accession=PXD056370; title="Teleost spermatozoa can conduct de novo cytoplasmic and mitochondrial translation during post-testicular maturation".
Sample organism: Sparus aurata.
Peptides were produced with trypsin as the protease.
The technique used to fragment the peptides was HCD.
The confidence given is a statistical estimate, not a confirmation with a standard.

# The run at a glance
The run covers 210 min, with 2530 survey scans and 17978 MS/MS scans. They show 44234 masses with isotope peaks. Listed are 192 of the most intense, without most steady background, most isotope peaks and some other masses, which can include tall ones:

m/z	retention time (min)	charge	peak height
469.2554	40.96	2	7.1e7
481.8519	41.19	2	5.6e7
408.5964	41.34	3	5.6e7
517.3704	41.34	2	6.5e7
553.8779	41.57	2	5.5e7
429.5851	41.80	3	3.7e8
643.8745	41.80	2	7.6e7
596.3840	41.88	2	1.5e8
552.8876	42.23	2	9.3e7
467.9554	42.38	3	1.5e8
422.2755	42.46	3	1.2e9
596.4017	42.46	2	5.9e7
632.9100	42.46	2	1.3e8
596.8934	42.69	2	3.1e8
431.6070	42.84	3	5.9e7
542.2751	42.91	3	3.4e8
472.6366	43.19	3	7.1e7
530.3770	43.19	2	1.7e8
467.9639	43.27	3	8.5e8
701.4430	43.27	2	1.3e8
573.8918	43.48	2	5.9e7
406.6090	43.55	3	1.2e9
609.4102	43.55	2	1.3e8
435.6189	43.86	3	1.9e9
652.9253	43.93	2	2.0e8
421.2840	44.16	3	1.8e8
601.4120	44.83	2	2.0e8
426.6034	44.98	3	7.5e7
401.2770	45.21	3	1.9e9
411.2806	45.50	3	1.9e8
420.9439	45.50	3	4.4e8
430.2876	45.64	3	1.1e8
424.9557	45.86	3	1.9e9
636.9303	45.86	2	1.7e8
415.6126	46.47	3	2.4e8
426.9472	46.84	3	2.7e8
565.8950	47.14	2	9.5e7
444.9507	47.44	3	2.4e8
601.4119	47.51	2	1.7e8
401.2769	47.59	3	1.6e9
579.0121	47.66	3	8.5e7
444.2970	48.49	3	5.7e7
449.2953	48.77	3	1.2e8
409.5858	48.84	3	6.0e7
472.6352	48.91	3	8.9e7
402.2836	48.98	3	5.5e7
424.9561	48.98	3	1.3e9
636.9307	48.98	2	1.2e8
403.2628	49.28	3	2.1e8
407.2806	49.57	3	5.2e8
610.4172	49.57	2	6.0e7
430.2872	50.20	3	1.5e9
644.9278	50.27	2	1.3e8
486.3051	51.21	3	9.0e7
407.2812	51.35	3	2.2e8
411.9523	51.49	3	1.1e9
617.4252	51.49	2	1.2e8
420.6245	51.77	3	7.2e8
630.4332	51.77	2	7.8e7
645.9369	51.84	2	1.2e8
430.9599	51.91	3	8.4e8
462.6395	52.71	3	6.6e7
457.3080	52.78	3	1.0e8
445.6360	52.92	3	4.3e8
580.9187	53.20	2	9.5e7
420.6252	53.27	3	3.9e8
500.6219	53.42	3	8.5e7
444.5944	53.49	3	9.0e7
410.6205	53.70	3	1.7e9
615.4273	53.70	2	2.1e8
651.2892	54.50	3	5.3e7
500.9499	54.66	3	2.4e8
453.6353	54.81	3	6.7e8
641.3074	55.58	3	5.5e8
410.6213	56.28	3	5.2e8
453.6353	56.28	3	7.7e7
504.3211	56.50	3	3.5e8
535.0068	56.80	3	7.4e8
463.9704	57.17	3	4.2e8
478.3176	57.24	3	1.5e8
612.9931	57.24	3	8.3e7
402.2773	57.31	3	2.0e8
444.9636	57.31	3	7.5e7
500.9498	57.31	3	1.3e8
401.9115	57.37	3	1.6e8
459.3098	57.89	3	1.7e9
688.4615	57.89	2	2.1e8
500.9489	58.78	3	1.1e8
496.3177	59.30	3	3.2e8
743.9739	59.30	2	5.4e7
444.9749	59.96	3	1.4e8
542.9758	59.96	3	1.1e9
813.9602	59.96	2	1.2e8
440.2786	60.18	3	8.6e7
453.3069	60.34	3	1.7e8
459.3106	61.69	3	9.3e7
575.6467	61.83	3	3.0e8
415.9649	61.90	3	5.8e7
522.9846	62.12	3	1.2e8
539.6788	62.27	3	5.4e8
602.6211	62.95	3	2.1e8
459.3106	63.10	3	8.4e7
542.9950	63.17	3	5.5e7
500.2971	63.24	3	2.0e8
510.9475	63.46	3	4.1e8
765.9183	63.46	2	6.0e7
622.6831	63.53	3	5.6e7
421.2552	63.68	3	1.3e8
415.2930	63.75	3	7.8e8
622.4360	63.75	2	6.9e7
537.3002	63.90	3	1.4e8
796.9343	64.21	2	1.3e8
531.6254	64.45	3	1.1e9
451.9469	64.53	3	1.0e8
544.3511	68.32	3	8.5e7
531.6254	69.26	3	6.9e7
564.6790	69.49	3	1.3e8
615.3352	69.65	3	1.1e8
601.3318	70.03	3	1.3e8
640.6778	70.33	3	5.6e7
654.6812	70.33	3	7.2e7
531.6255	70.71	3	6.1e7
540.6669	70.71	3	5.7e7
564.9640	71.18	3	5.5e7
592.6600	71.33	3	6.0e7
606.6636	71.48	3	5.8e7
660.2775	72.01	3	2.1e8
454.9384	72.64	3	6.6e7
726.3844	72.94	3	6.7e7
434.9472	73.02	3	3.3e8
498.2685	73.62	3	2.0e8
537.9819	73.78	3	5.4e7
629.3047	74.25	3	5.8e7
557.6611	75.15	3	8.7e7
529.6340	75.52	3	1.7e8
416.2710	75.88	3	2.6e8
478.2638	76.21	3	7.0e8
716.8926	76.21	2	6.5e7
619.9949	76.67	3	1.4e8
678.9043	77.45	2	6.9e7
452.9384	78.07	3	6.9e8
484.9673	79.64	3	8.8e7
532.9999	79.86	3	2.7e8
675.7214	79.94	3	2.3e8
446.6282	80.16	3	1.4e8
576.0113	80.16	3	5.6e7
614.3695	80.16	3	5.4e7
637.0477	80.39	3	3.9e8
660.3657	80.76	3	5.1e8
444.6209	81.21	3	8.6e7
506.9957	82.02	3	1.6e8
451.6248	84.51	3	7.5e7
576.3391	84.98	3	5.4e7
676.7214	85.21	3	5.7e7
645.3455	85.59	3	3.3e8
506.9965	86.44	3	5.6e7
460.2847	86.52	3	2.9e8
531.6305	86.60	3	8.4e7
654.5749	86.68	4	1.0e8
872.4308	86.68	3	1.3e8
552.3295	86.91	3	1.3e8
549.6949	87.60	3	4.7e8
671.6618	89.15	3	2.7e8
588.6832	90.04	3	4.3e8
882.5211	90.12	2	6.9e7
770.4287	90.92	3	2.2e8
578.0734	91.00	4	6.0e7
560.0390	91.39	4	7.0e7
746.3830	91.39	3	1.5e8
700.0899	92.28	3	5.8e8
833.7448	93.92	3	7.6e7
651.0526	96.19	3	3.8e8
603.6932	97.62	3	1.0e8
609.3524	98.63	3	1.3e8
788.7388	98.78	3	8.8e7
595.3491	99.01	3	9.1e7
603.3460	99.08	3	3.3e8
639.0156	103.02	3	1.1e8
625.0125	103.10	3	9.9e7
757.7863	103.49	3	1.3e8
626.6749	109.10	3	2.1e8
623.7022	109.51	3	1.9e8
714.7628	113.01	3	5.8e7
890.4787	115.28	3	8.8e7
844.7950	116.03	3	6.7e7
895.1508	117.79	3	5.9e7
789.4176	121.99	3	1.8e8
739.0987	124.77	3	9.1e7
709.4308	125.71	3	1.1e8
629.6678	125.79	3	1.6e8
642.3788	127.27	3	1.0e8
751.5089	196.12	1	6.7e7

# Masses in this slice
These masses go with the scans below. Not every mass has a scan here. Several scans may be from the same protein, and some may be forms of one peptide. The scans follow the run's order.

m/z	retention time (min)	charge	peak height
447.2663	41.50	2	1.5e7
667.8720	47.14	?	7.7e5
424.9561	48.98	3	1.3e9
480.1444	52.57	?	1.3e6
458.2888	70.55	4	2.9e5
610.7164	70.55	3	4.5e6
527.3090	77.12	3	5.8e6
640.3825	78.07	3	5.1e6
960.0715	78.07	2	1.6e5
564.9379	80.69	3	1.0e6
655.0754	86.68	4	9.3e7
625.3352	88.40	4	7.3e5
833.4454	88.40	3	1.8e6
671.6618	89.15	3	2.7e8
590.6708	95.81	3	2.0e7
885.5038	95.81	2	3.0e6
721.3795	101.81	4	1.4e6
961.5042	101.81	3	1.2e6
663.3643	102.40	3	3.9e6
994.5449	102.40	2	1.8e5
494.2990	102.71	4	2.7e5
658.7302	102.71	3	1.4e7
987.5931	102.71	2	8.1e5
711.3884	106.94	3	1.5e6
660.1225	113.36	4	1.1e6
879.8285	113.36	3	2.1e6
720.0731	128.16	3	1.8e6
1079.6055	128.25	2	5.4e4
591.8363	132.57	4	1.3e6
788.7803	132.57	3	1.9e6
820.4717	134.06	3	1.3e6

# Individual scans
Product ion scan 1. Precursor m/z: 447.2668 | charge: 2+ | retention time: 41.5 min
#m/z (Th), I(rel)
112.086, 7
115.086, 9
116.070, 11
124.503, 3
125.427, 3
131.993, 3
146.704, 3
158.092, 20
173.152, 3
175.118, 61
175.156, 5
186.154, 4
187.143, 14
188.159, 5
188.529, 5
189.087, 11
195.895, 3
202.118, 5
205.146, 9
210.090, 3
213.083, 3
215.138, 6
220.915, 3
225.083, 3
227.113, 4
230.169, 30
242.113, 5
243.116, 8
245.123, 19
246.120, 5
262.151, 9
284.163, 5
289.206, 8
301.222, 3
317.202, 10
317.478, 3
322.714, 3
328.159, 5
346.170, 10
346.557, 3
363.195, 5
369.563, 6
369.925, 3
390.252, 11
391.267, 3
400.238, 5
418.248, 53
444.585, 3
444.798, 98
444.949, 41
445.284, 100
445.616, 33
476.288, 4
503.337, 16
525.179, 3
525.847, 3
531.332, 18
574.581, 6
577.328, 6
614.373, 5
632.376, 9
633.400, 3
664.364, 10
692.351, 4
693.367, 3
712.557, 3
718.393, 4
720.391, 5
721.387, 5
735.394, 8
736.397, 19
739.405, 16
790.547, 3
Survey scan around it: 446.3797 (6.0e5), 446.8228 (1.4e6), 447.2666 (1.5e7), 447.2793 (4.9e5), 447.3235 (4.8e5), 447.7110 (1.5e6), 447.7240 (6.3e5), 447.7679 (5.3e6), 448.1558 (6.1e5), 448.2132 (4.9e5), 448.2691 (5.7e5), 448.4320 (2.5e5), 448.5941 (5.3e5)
Fragment assignments: none
Proposed peptide: not identified

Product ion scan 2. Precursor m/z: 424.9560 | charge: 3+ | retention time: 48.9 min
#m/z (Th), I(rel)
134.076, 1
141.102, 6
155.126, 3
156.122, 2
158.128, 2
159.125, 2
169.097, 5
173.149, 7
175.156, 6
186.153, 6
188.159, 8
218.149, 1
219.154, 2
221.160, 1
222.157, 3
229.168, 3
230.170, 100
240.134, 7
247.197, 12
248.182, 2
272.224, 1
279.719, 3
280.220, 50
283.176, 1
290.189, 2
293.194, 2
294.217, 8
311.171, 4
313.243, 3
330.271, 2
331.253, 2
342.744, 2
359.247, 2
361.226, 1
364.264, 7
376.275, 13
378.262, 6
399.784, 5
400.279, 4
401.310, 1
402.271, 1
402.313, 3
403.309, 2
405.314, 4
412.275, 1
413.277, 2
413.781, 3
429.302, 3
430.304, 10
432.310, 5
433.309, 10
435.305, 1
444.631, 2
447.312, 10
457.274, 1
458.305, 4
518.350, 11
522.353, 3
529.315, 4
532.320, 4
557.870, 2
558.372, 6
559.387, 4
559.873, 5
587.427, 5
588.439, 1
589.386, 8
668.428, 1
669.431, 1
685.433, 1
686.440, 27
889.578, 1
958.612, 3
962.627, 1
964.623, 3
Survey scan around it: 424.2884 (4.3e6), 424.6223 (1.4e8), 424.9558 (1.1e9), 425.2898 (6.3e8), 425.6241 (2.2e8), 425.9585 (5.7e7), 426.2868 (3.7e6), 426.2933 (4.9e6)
Fragment assignments: none
Proposed peptide: no reliable match

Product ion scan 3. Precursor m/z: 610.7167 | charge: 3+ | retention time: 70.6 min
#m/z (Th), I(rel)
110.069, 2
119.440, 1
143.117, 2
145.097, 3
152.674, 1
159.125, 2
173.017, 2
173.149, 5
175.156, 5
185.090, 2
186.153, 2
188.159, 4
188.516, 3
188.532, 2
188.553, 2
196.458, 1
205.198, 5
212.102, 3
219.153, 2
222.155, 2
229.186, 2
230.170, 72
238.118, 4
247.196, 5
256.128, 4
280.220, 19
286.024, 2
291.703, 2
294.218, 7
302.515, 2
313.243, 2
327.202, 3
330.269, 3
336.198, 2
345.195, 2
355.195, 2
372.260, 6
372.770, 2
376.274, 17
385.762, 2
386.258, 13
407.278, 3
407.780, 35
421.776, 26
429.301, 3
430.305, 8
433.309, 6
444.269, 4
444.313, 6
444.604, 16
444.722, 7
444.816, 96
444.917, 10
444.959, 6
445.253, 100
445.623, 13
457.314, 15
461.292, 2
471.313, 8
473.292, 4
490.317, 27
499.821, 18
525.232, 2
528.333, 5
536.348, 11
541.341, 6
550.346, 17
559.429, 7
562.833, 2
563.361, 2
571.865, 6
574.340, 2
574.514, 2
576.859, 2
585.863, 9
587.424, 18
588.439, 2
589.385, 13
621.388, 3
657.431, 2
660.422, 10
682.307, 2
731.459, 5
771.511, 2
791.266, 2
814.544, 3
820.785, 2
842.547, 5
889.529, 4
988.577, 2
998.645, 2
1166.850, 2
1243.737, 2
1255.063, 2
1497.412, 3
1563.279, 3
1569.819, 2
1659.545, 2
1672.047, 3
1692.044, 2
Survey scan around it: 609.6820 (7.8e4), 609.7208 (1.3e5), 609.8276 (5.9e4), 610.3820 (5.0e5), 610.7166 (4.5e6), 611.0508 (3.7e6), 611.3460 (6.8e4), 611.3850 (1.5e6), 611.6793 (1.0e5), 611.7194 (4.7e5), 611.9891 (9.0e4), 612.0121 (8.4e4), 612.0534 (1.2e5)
Fragment assignments: int. PS at 185.09; cleaved tag at 230.17; int. PSA-H2O at 238.12; int. PSA at 256.13; b1^2 at 294.22; int. PSAV at 355.20; y1 at 376.27; b3^2 at 386.26; b4^2 at 421.78; b5^2 at 471.31; y2-NH3 at 473.29; y2 at 490.32; b6^2 at 499.82; b7-H2O^2 at 541.34; b7^2 at 550.35; a1 at 559.43; b8-H2O^2 at 576.86; b8^2 at 585.86; b1 at 587.42; y3 at 589.39; b9^2 at 621.39; y4 at 660.42; y5 at 731.46; b3 at 771.51; a4 at 814.54; b4 at 842.55; y7 at 889.53; b6 at 998.65
Proposed peptide: [TMT6plex]-K[TMT6plex]PSAVGTAAVNK[TMT6plex] (confidence 99%)
Protein: Sperm associated antigen 17 (spag17, A0A671YZ06)

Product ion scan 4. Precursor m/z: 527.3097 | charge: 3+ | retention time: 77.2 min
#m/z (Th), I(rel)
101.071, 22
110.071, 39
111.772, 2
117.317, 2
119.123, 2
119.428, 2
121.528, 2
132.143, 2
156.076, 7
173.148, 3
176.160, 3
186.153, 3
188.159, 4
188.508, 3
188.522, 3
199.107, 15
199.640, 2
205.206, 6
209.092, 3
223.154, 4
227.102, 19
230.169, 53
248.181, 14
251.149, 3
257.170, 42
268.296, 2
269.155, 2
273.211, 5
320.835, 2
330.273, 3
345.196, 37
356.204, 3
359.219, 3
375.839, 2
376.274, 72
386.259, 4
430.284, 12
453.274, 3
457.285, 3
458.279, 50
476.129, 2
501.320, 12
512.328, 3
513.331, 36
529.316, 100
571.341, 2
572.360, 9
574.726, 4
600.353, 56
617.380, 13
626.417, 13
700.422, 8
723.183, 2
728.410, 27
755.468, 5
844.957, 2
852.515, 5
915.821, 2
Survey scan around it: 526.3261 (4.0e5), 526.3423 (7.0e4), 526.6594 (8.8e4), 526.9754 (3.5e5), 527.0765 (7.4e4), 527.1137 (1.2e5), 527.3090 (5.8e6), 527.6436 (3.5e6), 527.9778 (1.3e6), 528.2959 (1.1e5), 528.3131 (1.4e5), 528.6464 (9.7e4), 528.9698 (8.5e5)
Fragment assignments: immonium Q at 101.07; immonium H at 110.07; int. PE-CO at 199.11; int. PE-H2O at 209.09; int. LH-CO at 223.15; int. PE at 227.10; cleaved tag at 230.17; int. LH at 251.15; y2^2 at 257.17; b1 at 345.20; y1 at 376.27; a2 at 430.28; b2 at 458.28; a3 at 501.32; y2 at 513.33; b3 at 529.32; a4 at 572.36; b4 at 600.35; y3 at 626.42; a5 at 700.42; b5 at 728.41; y5 at 852.52
Proposed peptide: [TMT6plex]-DLAAQPELHK[TMT6plex] (confidence 99%)
Protein: SAC1 like phosphatidylinositide phosphatase a (SACM1L, A0A671VJ14)

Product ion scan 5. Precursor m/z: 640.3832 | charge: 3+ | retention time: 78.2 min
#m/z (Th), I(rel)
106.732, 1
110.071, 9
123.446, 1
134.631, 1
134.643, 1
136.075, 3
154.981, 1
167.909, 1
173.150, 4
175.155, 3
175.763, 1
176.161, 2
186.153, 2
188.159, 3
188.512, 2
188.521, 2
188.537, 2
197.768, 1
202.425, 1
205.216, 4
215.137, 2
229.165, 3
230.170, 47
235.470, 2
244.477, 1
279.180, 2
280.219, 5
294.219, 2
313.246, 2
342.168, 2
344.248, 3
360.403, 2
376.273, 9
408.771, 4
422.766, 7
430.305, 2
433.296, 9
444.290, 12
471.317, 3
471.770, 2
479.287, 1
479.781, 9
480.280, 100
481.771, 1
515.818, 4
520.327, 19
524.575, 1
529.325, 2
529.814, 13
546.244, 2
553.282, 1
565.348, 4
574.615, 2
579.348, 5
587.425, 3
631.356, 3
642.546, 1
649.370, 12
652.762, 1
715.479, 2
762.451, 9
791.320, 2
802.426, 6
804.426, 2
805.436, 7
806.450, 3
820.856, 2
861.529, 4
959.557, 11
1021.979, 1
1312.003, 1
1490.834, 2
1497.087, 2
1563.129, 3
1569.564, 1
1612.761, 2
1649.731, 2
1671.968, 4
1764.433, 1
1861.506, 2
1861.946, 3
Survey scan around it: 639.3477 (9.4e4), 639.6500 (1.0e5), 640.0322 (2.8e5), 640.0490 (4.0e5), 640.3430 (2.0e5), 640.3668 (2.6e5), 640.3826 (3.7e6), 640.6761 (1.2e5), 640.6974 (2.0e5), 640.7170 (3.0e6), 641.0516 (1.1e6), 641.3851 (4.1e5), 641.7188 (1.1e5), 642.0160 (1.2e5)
Fragment assignments: cleaved tag at 230.17; b1^2 at 294.22; y1 at 376.27; b3^2 at 422.77; y2 at 433.30; b4-NH3^2 at 471.77; b4^2 at 480.28; y3 at 520.33; b5^2 at 529.81; b6^2 at 579.35; b1 at 587.43; y4-H2O at 631.36; y4 at 649.37; b2 at 715.48; y5 at 762.45; y6 at 861.53; b4 at 959.56
Proposed peptide: [TMT6plex]-K[TMT6plex]QEDVVLESGK[TMT6plex] (confidence 99%)
Protein: Sperm flagellar 2 (spef2, A0A671UDH7)

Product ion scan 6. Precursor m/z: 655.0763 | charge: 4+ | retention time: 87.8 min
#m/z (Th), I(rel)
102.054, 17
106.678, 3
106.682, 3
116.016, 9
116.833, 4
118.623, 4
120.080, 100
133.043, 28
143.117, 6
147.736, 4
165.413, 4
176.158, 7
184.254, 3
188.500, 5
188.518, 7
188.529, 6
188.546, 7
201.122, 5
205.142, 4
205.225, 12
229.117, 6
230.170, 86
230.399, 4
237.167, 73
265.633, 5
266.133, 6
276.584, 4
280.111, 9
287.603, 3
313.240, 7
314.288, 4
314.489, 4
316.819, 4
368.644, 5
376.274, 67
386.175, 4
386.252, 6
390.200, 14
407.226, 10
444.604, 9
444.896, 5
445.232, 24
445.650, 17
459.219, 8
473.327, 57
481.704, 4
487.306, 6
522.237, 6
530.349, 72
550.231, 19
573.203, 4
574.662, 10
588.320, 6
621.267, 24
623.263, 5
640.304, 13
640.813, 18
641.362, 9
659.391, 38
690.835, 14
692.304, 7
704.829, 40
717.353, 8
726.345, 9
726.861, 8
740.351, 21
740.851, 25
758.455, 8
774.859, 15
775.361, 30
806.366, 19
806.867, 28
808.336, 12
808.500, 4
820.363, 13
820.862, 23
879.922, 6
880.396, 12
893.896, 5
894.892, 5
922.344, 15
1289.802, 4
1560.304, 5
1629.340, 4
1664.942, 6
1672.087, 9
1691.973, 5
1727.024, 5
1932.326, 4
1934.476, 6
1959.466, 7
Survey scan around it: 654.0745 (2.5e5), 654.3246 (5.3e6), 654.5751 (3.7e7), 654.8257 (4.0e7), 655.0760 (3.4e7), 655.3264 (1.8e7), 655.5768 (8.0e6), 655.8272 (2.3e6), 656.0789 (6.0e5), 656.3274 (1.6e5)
Fragment assignments: none
Proposed peptide: not identified
Seems to contain ions of: [TMT6plex]-C[Carbamidomethyl]C[Carbamidomethyl]AADDK[TMT6plex]EAC[Carbamidomethyl]FAVEGPK[TMT6plex] (4+), giving y1 at 376.27; y2 at 473.33; y3 at 530.35; b2 at 550.23; b3 at 621.27; y4 at 659.39; b4 at 692.30; y5 at 758.46

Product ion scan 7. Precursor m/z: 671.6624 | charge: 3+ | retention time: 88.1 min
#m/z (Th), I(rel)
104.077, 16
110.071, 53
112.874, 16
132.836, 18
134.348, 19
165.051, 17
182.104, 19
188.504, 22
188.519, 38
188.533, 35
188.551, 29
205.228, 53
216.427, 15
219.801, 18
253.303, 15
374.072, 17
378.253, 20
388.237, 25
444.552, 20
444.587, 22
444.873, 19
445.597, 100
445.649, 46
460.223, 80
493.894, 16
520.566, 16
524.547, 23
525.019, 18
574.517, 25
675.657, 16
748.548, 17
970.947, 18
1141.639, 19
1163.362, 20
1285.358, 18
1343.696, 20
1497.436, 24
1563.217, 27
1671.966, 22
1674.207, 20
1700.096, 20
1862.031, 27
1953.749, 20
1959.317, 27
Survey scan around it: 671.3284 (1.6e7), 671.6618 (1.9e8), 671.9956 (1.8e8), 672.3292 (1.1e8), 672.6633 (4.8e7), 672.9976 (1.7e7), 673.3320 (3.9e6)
Fragment assignments: none
Proposed peptide: no reliable match

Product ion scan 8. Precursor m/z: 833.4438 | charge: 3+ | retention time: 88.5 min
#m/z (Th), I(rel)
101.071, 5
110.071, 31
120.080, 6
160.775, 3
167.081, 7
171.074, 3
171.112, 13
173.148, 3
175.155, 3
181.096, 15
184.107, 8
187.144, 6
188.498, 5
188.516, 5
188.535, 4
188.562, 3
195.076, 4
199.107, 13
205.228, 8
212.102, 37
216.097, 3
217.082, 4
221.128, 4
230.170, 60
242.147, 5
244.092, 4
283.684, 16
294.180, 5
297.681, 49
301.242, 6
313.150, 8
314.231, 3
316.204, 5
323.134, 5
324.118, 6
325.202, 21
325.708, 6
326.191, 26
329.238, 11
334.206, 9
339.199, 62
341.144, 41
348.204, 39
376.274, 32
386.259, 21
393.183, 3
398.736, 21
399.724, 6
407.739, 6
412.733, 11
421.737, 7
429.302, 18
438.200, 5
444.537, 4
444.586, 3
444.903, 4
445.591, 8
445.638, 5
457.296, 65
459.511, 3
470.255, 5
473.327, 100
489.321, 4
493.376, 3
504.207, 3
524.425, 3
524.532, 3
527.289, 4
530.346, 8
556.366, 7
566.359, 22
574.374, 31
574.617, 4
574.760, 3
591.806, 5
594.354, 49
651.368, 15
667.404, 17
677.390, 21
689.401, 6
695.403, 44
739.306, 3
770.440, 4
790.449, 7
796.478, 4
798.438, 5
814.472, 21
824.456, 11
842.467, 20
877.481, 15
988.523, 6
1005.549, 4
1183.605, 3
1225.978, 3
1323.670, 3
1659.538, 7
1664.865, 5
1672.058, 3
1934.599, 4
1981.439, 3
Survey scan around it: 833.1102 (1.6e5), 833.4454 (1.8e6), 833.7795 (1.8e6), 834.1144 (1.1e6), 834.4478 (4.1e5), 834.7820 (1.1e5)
Fragment assignments: immonium Q at 101.07; immonium H at 110.07; immonium F at 120.08; int. PT-CO at 171.11; int. PT-H2O at 181.10; int. PN-CO at 184.11; int. PT at 199.11; int. PN at 212.10; int. QS at 216.10; int. TD at 217.08; cleaved tag at 230.17; int. LQ at 242.15; int. NE at 244.09; b4^2 at 297.68; a1 at 301.24; int. PNE-H2O at 323.13; b1 at 329.24; b5-H2O^2 at 339.20; int. PNE at 341.14; b5^2 at 348.20; y1 at 376.27; b2 at 386.26; b6-H2O^2 at 412.73; b6^2 at 421.74; a3 at 429.30; int. PNEP at 438.20; b3 at 457.30; y2 at 473.33; b8^2 at 527.29; y3-H2O at 556.37; a4 at 566.36; y3 at 574.37; b9^2 at 591.81; b4 at 594.35; a5 at 667.40; b5-H2O at 677.39; y4 at 689.40; b5 at 695.40; y5 at 790.45; a6 at 814.47; b6-H2O at 824.46; b6 at 842.47; y6 at 877.48
Proposed peptide: [TMT6plex]-VGAHTFPNEPTLQSTDTPK[TMT6plex] (confidence 99%)
Protein: ATP synthase complex subunit 8 (ATP8, A0A060VHV8)

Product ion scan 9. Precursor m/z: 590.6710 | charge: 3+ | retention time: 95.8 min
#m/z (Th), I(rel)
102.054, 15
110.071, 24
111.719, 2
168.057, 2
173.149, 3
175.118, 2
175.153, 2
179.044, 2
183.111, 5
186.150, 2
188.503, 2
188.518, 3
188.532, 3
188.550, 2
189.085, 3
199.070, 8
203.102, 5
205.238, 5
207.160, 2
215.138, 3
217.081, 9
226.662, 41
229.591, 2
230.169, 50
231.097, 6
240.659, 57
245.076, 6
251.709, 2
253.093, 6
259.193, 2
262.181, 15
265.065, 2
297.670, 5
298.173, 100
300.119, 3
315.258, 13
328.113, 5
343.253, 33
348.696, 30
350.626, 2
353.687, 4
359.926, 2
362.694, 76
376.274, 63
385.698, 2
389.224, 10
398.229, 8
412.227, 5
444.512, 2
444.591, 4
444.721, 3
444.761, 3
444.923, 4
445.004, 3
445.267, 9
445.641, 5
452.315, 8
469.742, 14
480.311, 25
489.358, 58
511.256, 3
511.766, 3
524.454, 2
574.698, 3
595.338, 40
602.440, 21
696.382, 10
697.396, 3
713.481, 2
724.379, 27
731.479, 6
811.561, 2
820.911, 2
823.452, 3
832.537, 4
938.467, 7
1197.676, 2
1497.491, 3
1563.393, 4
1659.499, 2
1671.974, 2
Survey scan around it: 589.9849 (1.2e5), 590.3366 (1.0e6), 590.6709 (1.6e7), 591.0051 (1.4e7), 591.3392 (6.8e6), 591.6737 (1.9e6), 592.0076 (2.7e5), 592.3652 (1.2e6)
Fragment assignments: immonium E at 102.05; immonium H at 110.07; int. DT-CO at 189.09; int. DT-H2O at 199.07; int. TE-CO at 203.10; int. DT at 217.08; cleaved tag at 230.17; int. TE at 231.10; b2^2 at 240.66; int. DE at 245.08; int. HD at 253.09; b3^2 at 298.17; a1 at 315.26; b1 at 343.25; b4-H2O^2 at 353.69; b4^2 at 362.69; y1 at 376.27; b5^2 at 412.23; a2 at 452.32; b6^2 at 469.74; b2 at 480.31; y2 at 489.36; b7-H2O^2 at 511.26; b7-H2O^2 13C at 511.77; b3 at 595.34; y3 at 602.44; a4 at 696.38; a4 13C at 697.40; y4-H2O at 713.48; b4 at 724.38; y4 at 731.48; b5 at 823.45; y5 at 832.54; b6 at 938.47
Proposed peptide: [TMT6plex]-LHDEVDTELLK[TMT6plex] (confidence 99%)
Protein: Tektin (tekt1, A0A671Y4Y0)

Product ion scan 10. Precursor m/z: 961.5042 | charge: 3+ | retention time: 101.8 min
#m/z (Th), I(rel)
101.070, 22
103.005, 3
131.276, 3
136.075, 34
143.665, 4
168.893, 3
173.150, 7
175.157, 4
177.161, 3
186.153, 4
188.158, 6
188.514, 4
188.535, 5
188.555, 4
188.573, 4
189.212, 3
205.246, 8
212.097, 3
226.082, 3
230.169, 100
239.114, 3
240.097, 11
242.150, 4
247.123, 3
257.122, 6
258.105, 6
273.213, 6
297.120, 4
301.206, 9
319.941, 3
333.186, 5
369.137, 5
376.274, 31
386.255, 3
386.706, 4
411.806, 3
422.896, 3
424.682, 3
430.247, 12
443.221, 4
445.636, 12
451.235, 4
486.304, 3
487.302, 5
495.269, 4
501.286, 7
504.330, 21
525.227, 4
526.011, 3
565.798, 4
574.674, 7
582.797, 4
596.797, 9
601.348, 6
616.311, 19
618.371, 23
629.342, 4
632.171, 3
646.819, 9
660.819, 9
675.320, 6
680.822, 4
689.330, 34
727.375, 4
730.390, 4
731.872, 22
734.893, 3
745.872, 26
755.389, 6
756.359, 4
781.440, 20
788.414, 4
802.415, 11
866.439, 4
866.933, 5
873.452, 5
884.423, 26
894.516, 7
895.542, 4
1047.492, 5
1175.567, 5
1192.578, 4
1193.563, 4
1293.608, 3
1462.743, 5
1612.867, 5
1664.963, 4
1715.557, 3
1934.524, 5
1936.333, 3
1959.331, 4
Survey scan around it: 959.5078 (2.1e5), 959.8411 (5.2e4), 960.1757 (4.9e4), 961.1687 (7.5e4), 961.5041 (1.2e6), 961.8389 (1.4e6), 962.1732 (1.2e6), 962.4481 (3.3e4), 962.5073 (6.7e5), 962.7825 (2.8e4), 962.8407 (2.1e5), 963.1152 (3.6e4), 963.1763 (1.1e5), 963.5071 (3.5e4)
Fragment assignments: immonium Q at 101.07; immonium Y at 136.08; cleaved tag at 230.17; int. QE-H2O at 240.10; int. IQ at 242.15; int. QQ at 257.12; int. QE at 258.11; a1 at 273.21; b1 at 301.21; y1 at 376.27; b5^2 at 386.71; b2 at 430.25; b6^2 at 451.24; y2-NH3 at 487.30; b3 at 501.29; y2 at 504.33; b8^2 at 596.80; y3-NH3 at 601.35; b4 at 616.31; y3 at 618.37; b9^2 at 660.82; b10-NH3^2 at 680.82; b10^2 at 689.33; b11^2 at 745.87; b5-NH3 at 755.39; y4 at 781.44; b12^2 at 802.42; b13^2 at 866.44; b13^2 13C at 866.93; b6-NH3 at 884.42; y5 at 894.52; b7-NH3 at 1047.49; b8-NH3 at 1175.57; b8 at 1192.58; b8 13C at 1193.56
Proposed peptide: [TMT6plex]-AEADREYQQGLIQQELYNQK[TMT6plex] (confidence 99%)
Protein: Cilia- and flagella-associated protein 53 (LOC115592680, A0A671VIC8)

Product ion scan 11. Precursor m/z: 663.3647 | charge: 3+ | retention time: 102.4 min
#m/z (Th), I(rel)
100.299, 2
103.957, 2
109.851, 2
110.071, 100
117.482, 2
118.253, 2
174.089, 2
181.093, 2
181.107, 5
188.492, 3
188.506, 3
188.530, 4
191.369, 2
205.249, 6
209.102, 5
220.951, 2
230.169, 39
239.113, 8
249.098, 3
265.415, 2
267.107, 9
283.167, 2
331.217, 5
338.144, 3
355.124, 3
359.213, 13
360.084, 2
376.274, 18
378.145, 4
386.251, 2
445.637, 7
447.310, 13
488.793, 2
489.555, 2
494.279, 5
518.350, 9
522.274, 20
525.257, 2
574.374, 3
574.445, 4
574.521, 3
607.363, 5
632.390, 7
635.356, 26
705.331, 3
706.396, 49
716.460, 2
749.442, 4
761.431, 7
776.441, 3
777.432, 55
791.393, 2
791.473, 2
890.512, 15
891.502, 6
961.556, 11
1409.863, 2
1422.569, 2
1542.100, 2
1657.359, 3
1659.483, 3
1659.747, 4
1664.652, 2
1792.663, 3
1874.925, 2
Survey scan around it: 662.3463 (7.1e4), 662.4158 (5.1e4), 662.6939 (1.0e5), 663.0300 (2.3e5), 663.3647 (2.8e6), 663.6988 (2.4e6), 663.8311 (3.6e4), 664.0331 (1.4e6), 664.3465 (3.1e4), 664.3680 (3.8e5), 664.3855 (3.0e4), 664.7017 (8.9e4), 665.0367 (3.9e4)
Fragment assignments: immonium H at 110.07; int. AH-CO at 181.11; int. AH at 209.10; cleaved tag at 230.17; int. HE-CO at 239.11; int. HE-H2O at 249.10; int. HE at 267.11; a1 at 331.22; int. AHE at 338.14; b1 at 359.21; y1 at 376.27; y2 at 447.31; a2 at 494.28; y3 at 518.35; b2 at 522.27; a3 at 607.36; y4 at 632.39; b3 at 635.36; b4 at 706.40; a5 at 749.44; y5 at 761.43; b5 at 777.43; b6 at 890.51; b6 13C at 891.50; b7 at 961.56
Proposed peptide: [TMT6plex]-EYLAALAHEENAAK[TMT6plex] (confidence 99%)
Protein: Sperm flagellar 2 (spef2, A0A671UDH7)

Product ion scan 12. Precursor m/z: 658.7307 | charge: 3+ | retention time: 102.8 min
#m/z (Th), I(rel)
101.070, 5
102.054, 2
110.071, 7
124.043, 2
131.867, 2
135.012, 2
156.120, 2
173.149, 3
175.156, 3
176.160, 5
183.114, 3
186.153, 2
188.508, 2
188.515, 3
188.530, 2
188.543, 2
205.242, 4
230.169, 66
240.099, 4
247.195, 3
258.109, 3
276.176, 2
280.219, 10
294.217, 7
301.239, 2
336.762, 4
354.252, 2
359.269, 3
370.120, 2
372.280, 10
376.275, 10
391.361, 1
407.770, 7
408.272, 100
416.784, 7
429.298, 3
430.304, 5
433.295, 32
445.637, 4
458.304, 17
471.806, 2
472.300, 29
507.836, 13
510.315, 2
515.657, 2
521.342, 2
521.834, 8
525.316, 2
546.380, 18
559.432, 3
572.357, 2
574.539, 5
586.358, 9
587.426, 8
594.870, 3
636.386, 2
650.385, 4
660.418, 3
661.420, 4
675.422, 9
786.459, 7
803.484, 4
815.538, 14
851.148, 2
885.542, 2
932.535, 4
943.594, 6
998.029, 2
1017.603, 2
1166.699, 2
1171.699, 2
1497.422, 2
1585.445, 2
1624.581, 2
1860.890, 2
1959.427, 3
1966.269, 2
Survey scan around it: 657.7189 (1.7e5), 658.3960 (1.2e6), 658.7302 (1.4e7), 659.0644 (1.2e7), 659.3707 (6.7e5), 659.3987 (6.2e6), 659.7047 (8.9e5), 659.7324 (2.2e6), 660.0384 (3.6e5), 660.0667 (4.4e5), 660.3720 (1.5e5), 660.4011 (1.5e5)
Fragment assignments: immonium Q at 101.07; immonium E at 102.05; cleaved tag at 230.17; int. EQ-H2O at 240.10; int. EQ at 258.11; b1^2 at 294.22; y1 at 376.28; b3^2 at 408.27; y2 at 433.30; b4^2 at 472.30; b5^2 at 521.83; y3 at 546.38; a1 at 559.43; b6^2 at 586.36; b1 at 587.43; b7^2 at 650.39; y4 at 675.42; y5-NH3 at 786.46; y5 at 803.48; b3 at 815.54; b4 at 943.59; b6 at 1171.70
Proposed peptide: [TMT6plex]-K[TMT6plex]LDQVEQELGK[TMT6plex] (confidence 99%)
Protein: ATP synthase peripheral stalk subunit OSCP, mitochondrial (ATP5PO, A0A671U9N7)

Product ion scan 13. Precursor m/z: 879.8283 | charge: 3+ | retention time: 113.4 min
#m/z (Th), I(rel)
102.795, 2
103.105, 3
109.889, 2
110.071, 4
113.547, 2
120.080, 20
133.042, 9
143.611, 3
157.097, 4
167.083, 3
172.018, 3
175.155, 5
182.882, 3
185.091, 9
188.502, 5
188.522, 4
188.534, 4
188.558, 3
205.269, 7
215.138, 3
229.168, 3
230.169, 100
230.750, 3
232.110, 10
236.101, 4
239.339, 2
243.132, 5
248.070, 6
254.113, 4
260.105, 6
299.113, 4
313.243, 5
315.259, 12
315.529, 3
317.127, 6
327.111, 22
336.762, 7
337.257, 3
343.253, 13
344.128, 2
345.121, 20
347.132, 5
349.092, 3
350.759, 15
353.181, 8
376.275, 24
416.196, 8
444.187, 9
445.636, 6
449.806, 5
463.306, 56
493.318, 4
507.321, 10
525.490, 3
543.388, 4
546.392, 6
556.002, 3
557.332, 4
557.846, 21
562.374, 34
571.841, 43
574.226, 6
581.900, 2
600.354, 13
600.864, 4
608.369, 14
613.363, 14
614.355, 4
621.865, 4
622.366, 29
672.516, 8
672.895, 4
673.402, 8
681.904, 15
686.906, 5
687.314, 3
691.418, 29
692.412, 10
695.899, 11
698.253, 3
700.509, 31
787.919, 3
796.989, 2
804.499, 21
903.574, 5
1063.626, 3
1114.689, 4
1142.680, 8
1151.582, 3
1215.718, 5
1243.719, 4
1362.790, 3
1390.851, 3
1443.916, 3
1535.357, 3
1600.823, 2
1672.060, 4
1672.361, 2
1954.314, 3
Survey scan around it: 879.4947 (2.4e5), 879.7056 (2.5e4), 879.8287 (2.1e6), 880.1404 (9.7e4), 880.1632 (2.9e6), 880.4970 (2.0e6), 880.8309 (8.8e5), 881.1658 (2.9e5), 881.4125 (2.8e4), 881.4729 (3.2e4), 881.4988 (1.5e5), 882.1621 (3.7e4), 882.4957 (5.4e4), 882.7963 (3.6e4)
Fragment assignments: immonium F at 120.08; immonium C(cam) at 133.04; int. PS-CO at 157.10; int. PS-H2O at 167.08; int. PS at 185.09; int. LE-CO at 215.14; cleaved tag at 230.17; int. C[Carbamidomethyl]V-CO at 232.11; int. LE at 243.13; int. SC[Carbamidomethyl] at 248.07; int. C[Carbamidomethyl]V at 260.11; a1 at 315.26; int. PSC[Carbamidomethyl]-H2O at 327.11; b1 at 343.25; int. PSC[Carbamidomethyl] at 345.12; int. SC[Carbamidomethyl]V at 347.13; b2^2 at 350.76; y1 at 376.28; int. PSC[Carbamidomethyl]V at 444.19; y2 at 463.31; b5^2 at 507.32; y3 at 562.37; b6^2 at 571.84; b7-H2O^2 at 613.36; b7^2 at 622.37; a2 at 672.52; y4-H2O at 673.40; y4 at 691.42; y4 13C at 692.41; b8^2 at 695.90; b2 at 700.51; y5 at 804.50; y6 at 903.57; a6 at 1114.69; b6 at 1142.68; a7 at 1215.72; b7 at 1243.72
Proposed peptide: [TMT6plex]-IK[TMT6plex]PESETFPSC[Carbamidomethyl]VLEVSK[TMT6plex] (confidence 99%)
Protein: EF-hand domain (C-terminal) containing 1 (EFHC1, A0A671WIB1)

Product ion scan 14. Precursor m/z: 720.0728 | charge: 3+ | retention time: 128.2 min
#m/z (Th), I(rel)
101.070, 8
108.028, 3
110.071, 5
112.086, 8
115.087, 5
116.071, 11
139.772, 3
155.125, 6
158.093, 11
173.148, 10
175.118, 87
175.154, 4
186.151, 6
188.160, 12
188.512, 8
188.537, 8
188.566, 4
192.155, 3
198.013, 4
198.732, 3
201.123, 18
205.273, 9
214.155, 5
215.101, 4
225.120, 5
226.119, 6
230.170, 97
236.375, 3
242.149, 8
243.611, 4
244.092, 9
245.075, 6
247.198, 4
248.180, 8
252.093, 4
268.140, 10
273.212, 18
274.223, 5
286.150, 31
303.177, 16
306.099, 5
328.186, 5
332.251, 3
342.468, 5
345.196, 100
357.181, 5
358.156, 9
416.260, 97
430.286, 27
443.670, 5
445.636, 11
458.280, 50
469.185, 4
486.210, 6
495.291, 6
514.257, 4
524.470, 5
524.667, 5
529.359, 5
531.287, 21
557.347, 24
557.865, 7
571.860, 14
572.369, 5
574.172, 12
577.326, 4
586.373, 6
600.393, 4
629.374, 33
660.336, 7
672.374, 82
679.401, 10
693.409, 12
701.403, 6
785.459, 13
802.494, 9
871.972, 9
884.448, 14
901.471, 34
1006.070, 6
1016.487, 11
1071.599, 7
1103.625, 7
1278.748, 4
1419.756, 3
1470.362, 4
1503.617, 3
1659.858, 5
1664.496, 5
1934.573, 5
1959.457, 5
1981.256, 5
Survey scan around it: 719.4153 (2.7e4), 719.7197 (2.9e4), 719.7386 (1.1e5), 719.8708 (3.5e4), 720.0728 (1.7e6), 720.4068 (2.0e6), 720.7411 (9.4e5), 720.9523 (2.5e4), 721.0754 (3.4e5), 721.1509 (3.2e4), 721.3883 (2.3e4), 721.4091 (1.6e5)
Fragment assignments: immonium Q at 101.07; immonium R-NH3 at 112.09; y1-NH3 at 158.09; y1 at 175.12; int. QL-CO at 214.16; int. VD at 215.10; cleaved tag at 230.17; int. QL at 242.15; int. DQ at 244.09; int. ED at 245.08; y2-NH3 at 286.15; y2 at 303.18; int. LVD at 328.19; b1 at 345.20; int. DQL at 357.18; int. LED at 358.16; y3 at 416.26; a2 at 430.29; b2 at 458.28; y4-NH3 at 514.26; y4 at 531.29; b3 at 557.35; b6^2 at 571.86; b6^2 13C at 572.37; int. DLK[TMT6plex] at 586.37; b7^2 at 629.37; b4 at 672.37; b8^2 at 693.41; int. DLK[TMT6plex]D at 701.40; b5 at 785.46; b11^2 at 871.97; y7-NH3 at 884.45; y7 at 901.47
Proposed peptide: [TMT6plex]-DLVDLK[TMT6plex]DQLEDIQR (confidence 99%)
Protein: SLC35A4 upstream open reading frame protein-like (LOC115596622, A0A671Y3R4)

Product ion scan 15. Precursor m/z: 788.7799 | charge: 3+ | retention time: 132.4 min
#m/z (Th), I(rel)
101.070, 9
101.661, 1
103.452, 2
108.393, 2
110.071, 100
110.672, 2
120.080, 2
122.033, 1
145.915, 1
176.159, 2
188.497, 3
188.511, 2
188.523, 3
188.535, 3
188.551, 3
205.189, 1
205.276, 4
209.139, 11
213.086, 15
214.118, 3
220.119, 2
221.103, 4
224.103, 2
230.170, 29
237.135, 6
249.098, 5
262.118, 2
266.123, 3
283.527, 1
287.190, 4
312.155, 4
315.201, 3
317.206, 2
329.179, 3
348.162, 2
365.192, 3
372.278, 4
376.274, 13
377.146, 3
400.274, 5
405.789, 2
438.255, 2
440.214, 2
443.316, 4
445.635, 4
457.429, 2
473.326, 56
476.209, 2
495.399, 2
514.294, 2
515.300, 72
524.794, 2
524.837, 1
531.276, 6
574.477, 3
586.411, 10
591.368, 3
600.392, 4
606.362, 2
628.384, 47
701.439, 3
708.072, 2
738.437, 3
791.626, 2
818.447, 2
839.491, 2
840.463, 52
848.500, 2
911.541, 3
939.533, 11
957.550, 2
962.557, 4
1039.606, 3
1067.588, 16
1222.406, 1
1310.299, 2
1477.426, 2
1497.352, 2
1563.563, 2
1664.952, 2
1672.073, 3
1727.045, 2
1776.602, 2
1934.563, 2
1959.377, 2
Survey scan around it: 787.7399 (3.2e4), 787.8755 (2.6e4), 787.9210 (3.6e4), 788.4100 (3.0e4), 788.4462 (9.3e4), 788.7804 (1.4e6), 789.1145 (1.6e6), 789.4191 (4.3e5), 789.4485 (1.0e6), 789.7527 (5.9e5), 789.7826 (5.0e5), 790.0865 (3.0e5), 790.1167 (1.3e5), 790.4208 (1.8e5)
Fragment assignments: immonium Q at 101.07; immonium H at 110.07; immonium F at 120.08; int. HV-CO at 209.14; int. PD at 213.09; int. VN at 214.12; cleaved tag at 230.17; int. HV at 237.14; int. NF at 262.12; int. QH at 266.12; b1 at 287.19; int. PDV at 312.16; int. VQH at 365.19; a2 at 372.28; y1 at 376.27; int. NFD at 377.15; b2 at 400.27; int. PDVQ at 440.21; y2 at 473.33; int. VNFD at 476.21; b3 at 515.30; y3 at 586.41; a4 at 600.39; b4 at 628.38; y4 at 701.44; b6 at 840.46; y5 at 848.50; a7 at 911.54; b7 at 939.53; a8 at 1039.61; b8 at 1067.59
Proposed peptide: [TMT6plex]-GLDIPDVQHVVNFDLPK[TMT6plex] (confidence 99%)
Protein: RNA helicase (DDX4, A0A671UF64)
Probably co-isolated: [TMT6plex]-LFTFHADIC[Carbamidomethyl]TLPDTEK[TMT6plex] (3+), giving b3 at 591.37; y3 at 606.36; b4 at 738.44; y5 at 818.45

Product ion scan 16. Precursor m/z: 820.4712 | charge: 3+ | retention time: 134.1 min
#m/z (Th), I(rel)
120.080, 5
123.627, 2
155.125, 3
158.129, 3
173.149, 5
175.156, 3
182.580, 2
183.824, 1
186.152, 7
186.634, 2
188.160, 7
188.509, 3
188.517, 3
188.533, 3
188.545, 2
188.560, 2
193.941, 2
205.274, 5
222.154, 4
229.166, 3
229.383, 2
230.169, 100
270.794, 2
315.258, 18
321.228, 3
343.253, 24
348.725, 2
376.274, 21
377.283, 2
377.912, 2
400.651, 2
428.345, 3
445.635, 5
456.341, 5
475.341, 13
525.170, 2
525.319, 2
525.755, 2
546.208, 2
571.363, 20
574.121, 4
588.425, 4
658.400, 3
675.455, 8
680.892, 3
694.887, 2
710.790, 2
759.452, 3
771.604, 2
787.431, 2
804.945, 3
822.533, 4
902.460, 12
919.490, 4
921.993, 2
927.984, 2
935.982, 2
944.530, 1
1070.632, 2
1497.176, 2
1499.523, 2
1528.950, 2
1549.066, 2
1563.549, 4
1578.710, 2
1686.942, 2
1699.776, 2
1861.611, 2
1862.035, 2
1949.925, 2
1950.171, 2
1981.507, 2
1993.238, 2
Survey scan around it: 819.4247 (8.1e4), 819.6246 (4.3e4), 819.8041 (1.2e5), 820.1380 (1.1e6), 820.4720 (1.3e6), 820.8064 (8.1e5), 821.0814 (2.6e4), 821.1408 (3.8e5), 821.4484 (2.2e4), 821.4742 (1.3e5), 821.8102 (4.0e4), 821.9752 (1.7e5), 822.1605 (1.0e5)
Fragment assignments: immonium F at 120.08; cleaved tag at 230.17; a1 at 315.26; b1 at 343.25; y1 at 376.27; y1 13C at 377.28; a2 at 428.35; b2 at 456.34; y2 at 475.34; b3 at 571.36; y3 at 588.43; b4 at 658.40; y4 at 675.46; b8^2 at 694.89; a5 at 759.45; b5 at 787.43; y5 at 822.53; b6 at 902.46; b12^2 at 935.98; y12^2 at 944.53; y7 at 1070.63
Proposed peptide: [TMT6plex]-LIDSEDK[TMT6plex]ETFFSIVK[TMT6plex] at M+1 (confidence 99%)
Protein: Dynein axonemal heavy chain 3 (DNAH3, A0A671XYC5)

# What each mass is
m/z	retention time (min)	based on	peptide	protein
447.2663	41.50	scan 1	no label	-
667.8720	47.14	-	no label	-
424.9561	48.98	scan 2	no label	-
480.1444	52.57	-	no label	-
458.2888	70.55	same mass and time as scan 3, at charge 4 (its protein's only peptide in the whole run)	[TMT6plex]-K[TMT6plex]PSAVGTAAVNK[TMT6plex]	spag17 (rests on one peptide)
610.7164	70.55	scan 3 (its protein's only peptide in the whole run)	[TMT6plex]-K[TMT6plex]PSAVGTAAVNK[TMT6plex]	spag17 (rests on one peptide)
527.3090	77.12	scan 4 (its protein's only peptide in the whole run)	[TMT6plex]-DLAAQPELHK[TMT6plex]	SACM1L (rests on one peptide)
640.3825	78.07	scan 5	[TMT6plex]-K[TMT6plex]QEDVVLESGK[TMT6plex]	spef2
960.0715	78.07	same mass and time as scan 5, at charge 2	[TMT6plex]-K[TMT6plex]QEDVVLESGK[TMT6plex]	spef2
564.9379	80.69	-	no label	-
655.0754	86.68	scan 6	no label	-
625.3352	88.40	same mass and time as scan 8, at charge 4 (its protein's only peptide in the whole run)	[TMT6plex]-VGAHTFPNEPTLQSTDTPK[TMT6plex]	ATP8 (rests on one peptide)
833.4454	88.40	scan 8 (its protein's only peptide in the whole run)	[TMT6plex]-VGAHTFPNEPTLQSTDTPK[TMT6plex]	ATP8 (rests on one peptide)
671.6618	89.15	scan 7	no label	-
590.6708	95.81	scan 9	[TMT6plex]-LHDEVDTELLK[TMT6plex]	tekt1
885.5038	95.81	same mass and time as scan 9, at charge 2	[TMT6plex]-LHDEVDTELLK[TMT6plex]	tekt1
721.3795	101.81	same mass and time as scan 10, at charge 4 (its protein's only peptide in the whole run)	[TMT6plex]-AEADREYQQGLIQQELYNQK[TMT6plex]	Cilia- and flagella-associated protein 53 (A0A671VIC8) (rests on one peptide)
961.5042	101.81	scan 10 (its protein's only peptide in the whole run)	[TMT6plex]-AEADREYQQGLIQQELYNQK[TMT6plex]	Cilia- and flagella-associated protein 53 (A0A671VIC8) (rests on one peptide)
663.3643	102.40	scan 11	[TMT6plex]-EYLAALAHEENAAK[TMT6plex]	spef2
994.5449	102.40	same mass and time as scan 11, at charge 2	[TMT6plex]-EYLAALAHEENAAK[TMT6plex]	spef2
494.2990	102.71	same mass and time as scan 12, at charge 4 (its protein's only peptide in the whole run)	[TMT6plex]-K[TMT6plex]LDQVEQELGK[TMT6plex]	ATP5PO (rests on one peptide)
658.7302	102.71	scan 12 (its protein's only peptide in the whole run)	[TMT6plex]-K[TMT6plex]LDQVEQELGK[TMT6plex]	ATP5PO (rests on one peptide)
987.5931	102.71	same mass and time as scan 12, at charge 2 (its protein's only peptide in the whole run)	[TMT6plex]-K[TMT6plex]LDQVEQELGK[TMT6plex]	ATP5PO (rests on one peptide)
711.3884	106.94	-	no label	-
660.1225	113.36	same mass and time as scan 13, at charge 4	[TMT6plex]-IK[TMT6plex]PESETFPSC[Carbamidomethyl]VLEVSK[TMT6plex]	EFHC1
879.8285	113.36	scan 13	[TMT6plex]-IK[TMT6plex]PESETFPSC[Carbamidomethyl]VLEVSK[TMT6plex]	EFHC1
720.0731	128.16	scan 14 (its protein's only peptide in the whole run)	[TMT6plex]-DLVDLK[TMT6plex]DQLEDIQR	SLC35A4 upstream open reading frame protein-like (A0A671Y3R4) (rests on one peptide)
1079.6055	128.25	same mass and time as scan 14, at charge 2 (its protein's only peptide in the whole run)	[TMT6plex]-DLVDLK[TMT6plex]DQLEDIQR	SLC35A4 upstream open reading frame protein-like (A0A671Y3R4) (rests on one peptide)
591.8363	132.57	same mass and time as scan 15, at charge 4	[TMT6plex]-GLDIPDVQHVVNFDLPK[TMT6plex]	DDX4
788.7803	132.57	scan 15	[TMT6plex]-GLDIPDVQHVVNFDLPK[TMT6plex]	DDX4
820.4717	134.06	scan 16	[TMT6plex]-LIDSEDK[TMT6plex]ETFFSIVK[TMT6plex] at M+1	DNAH3

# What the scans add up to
- Scans 5 and 11: 2 peptides of Sperm flagellar 2 (spef2, A0A671UDH7). These scans cover residues 820-830 and 1223-1236 of its 1672 residues.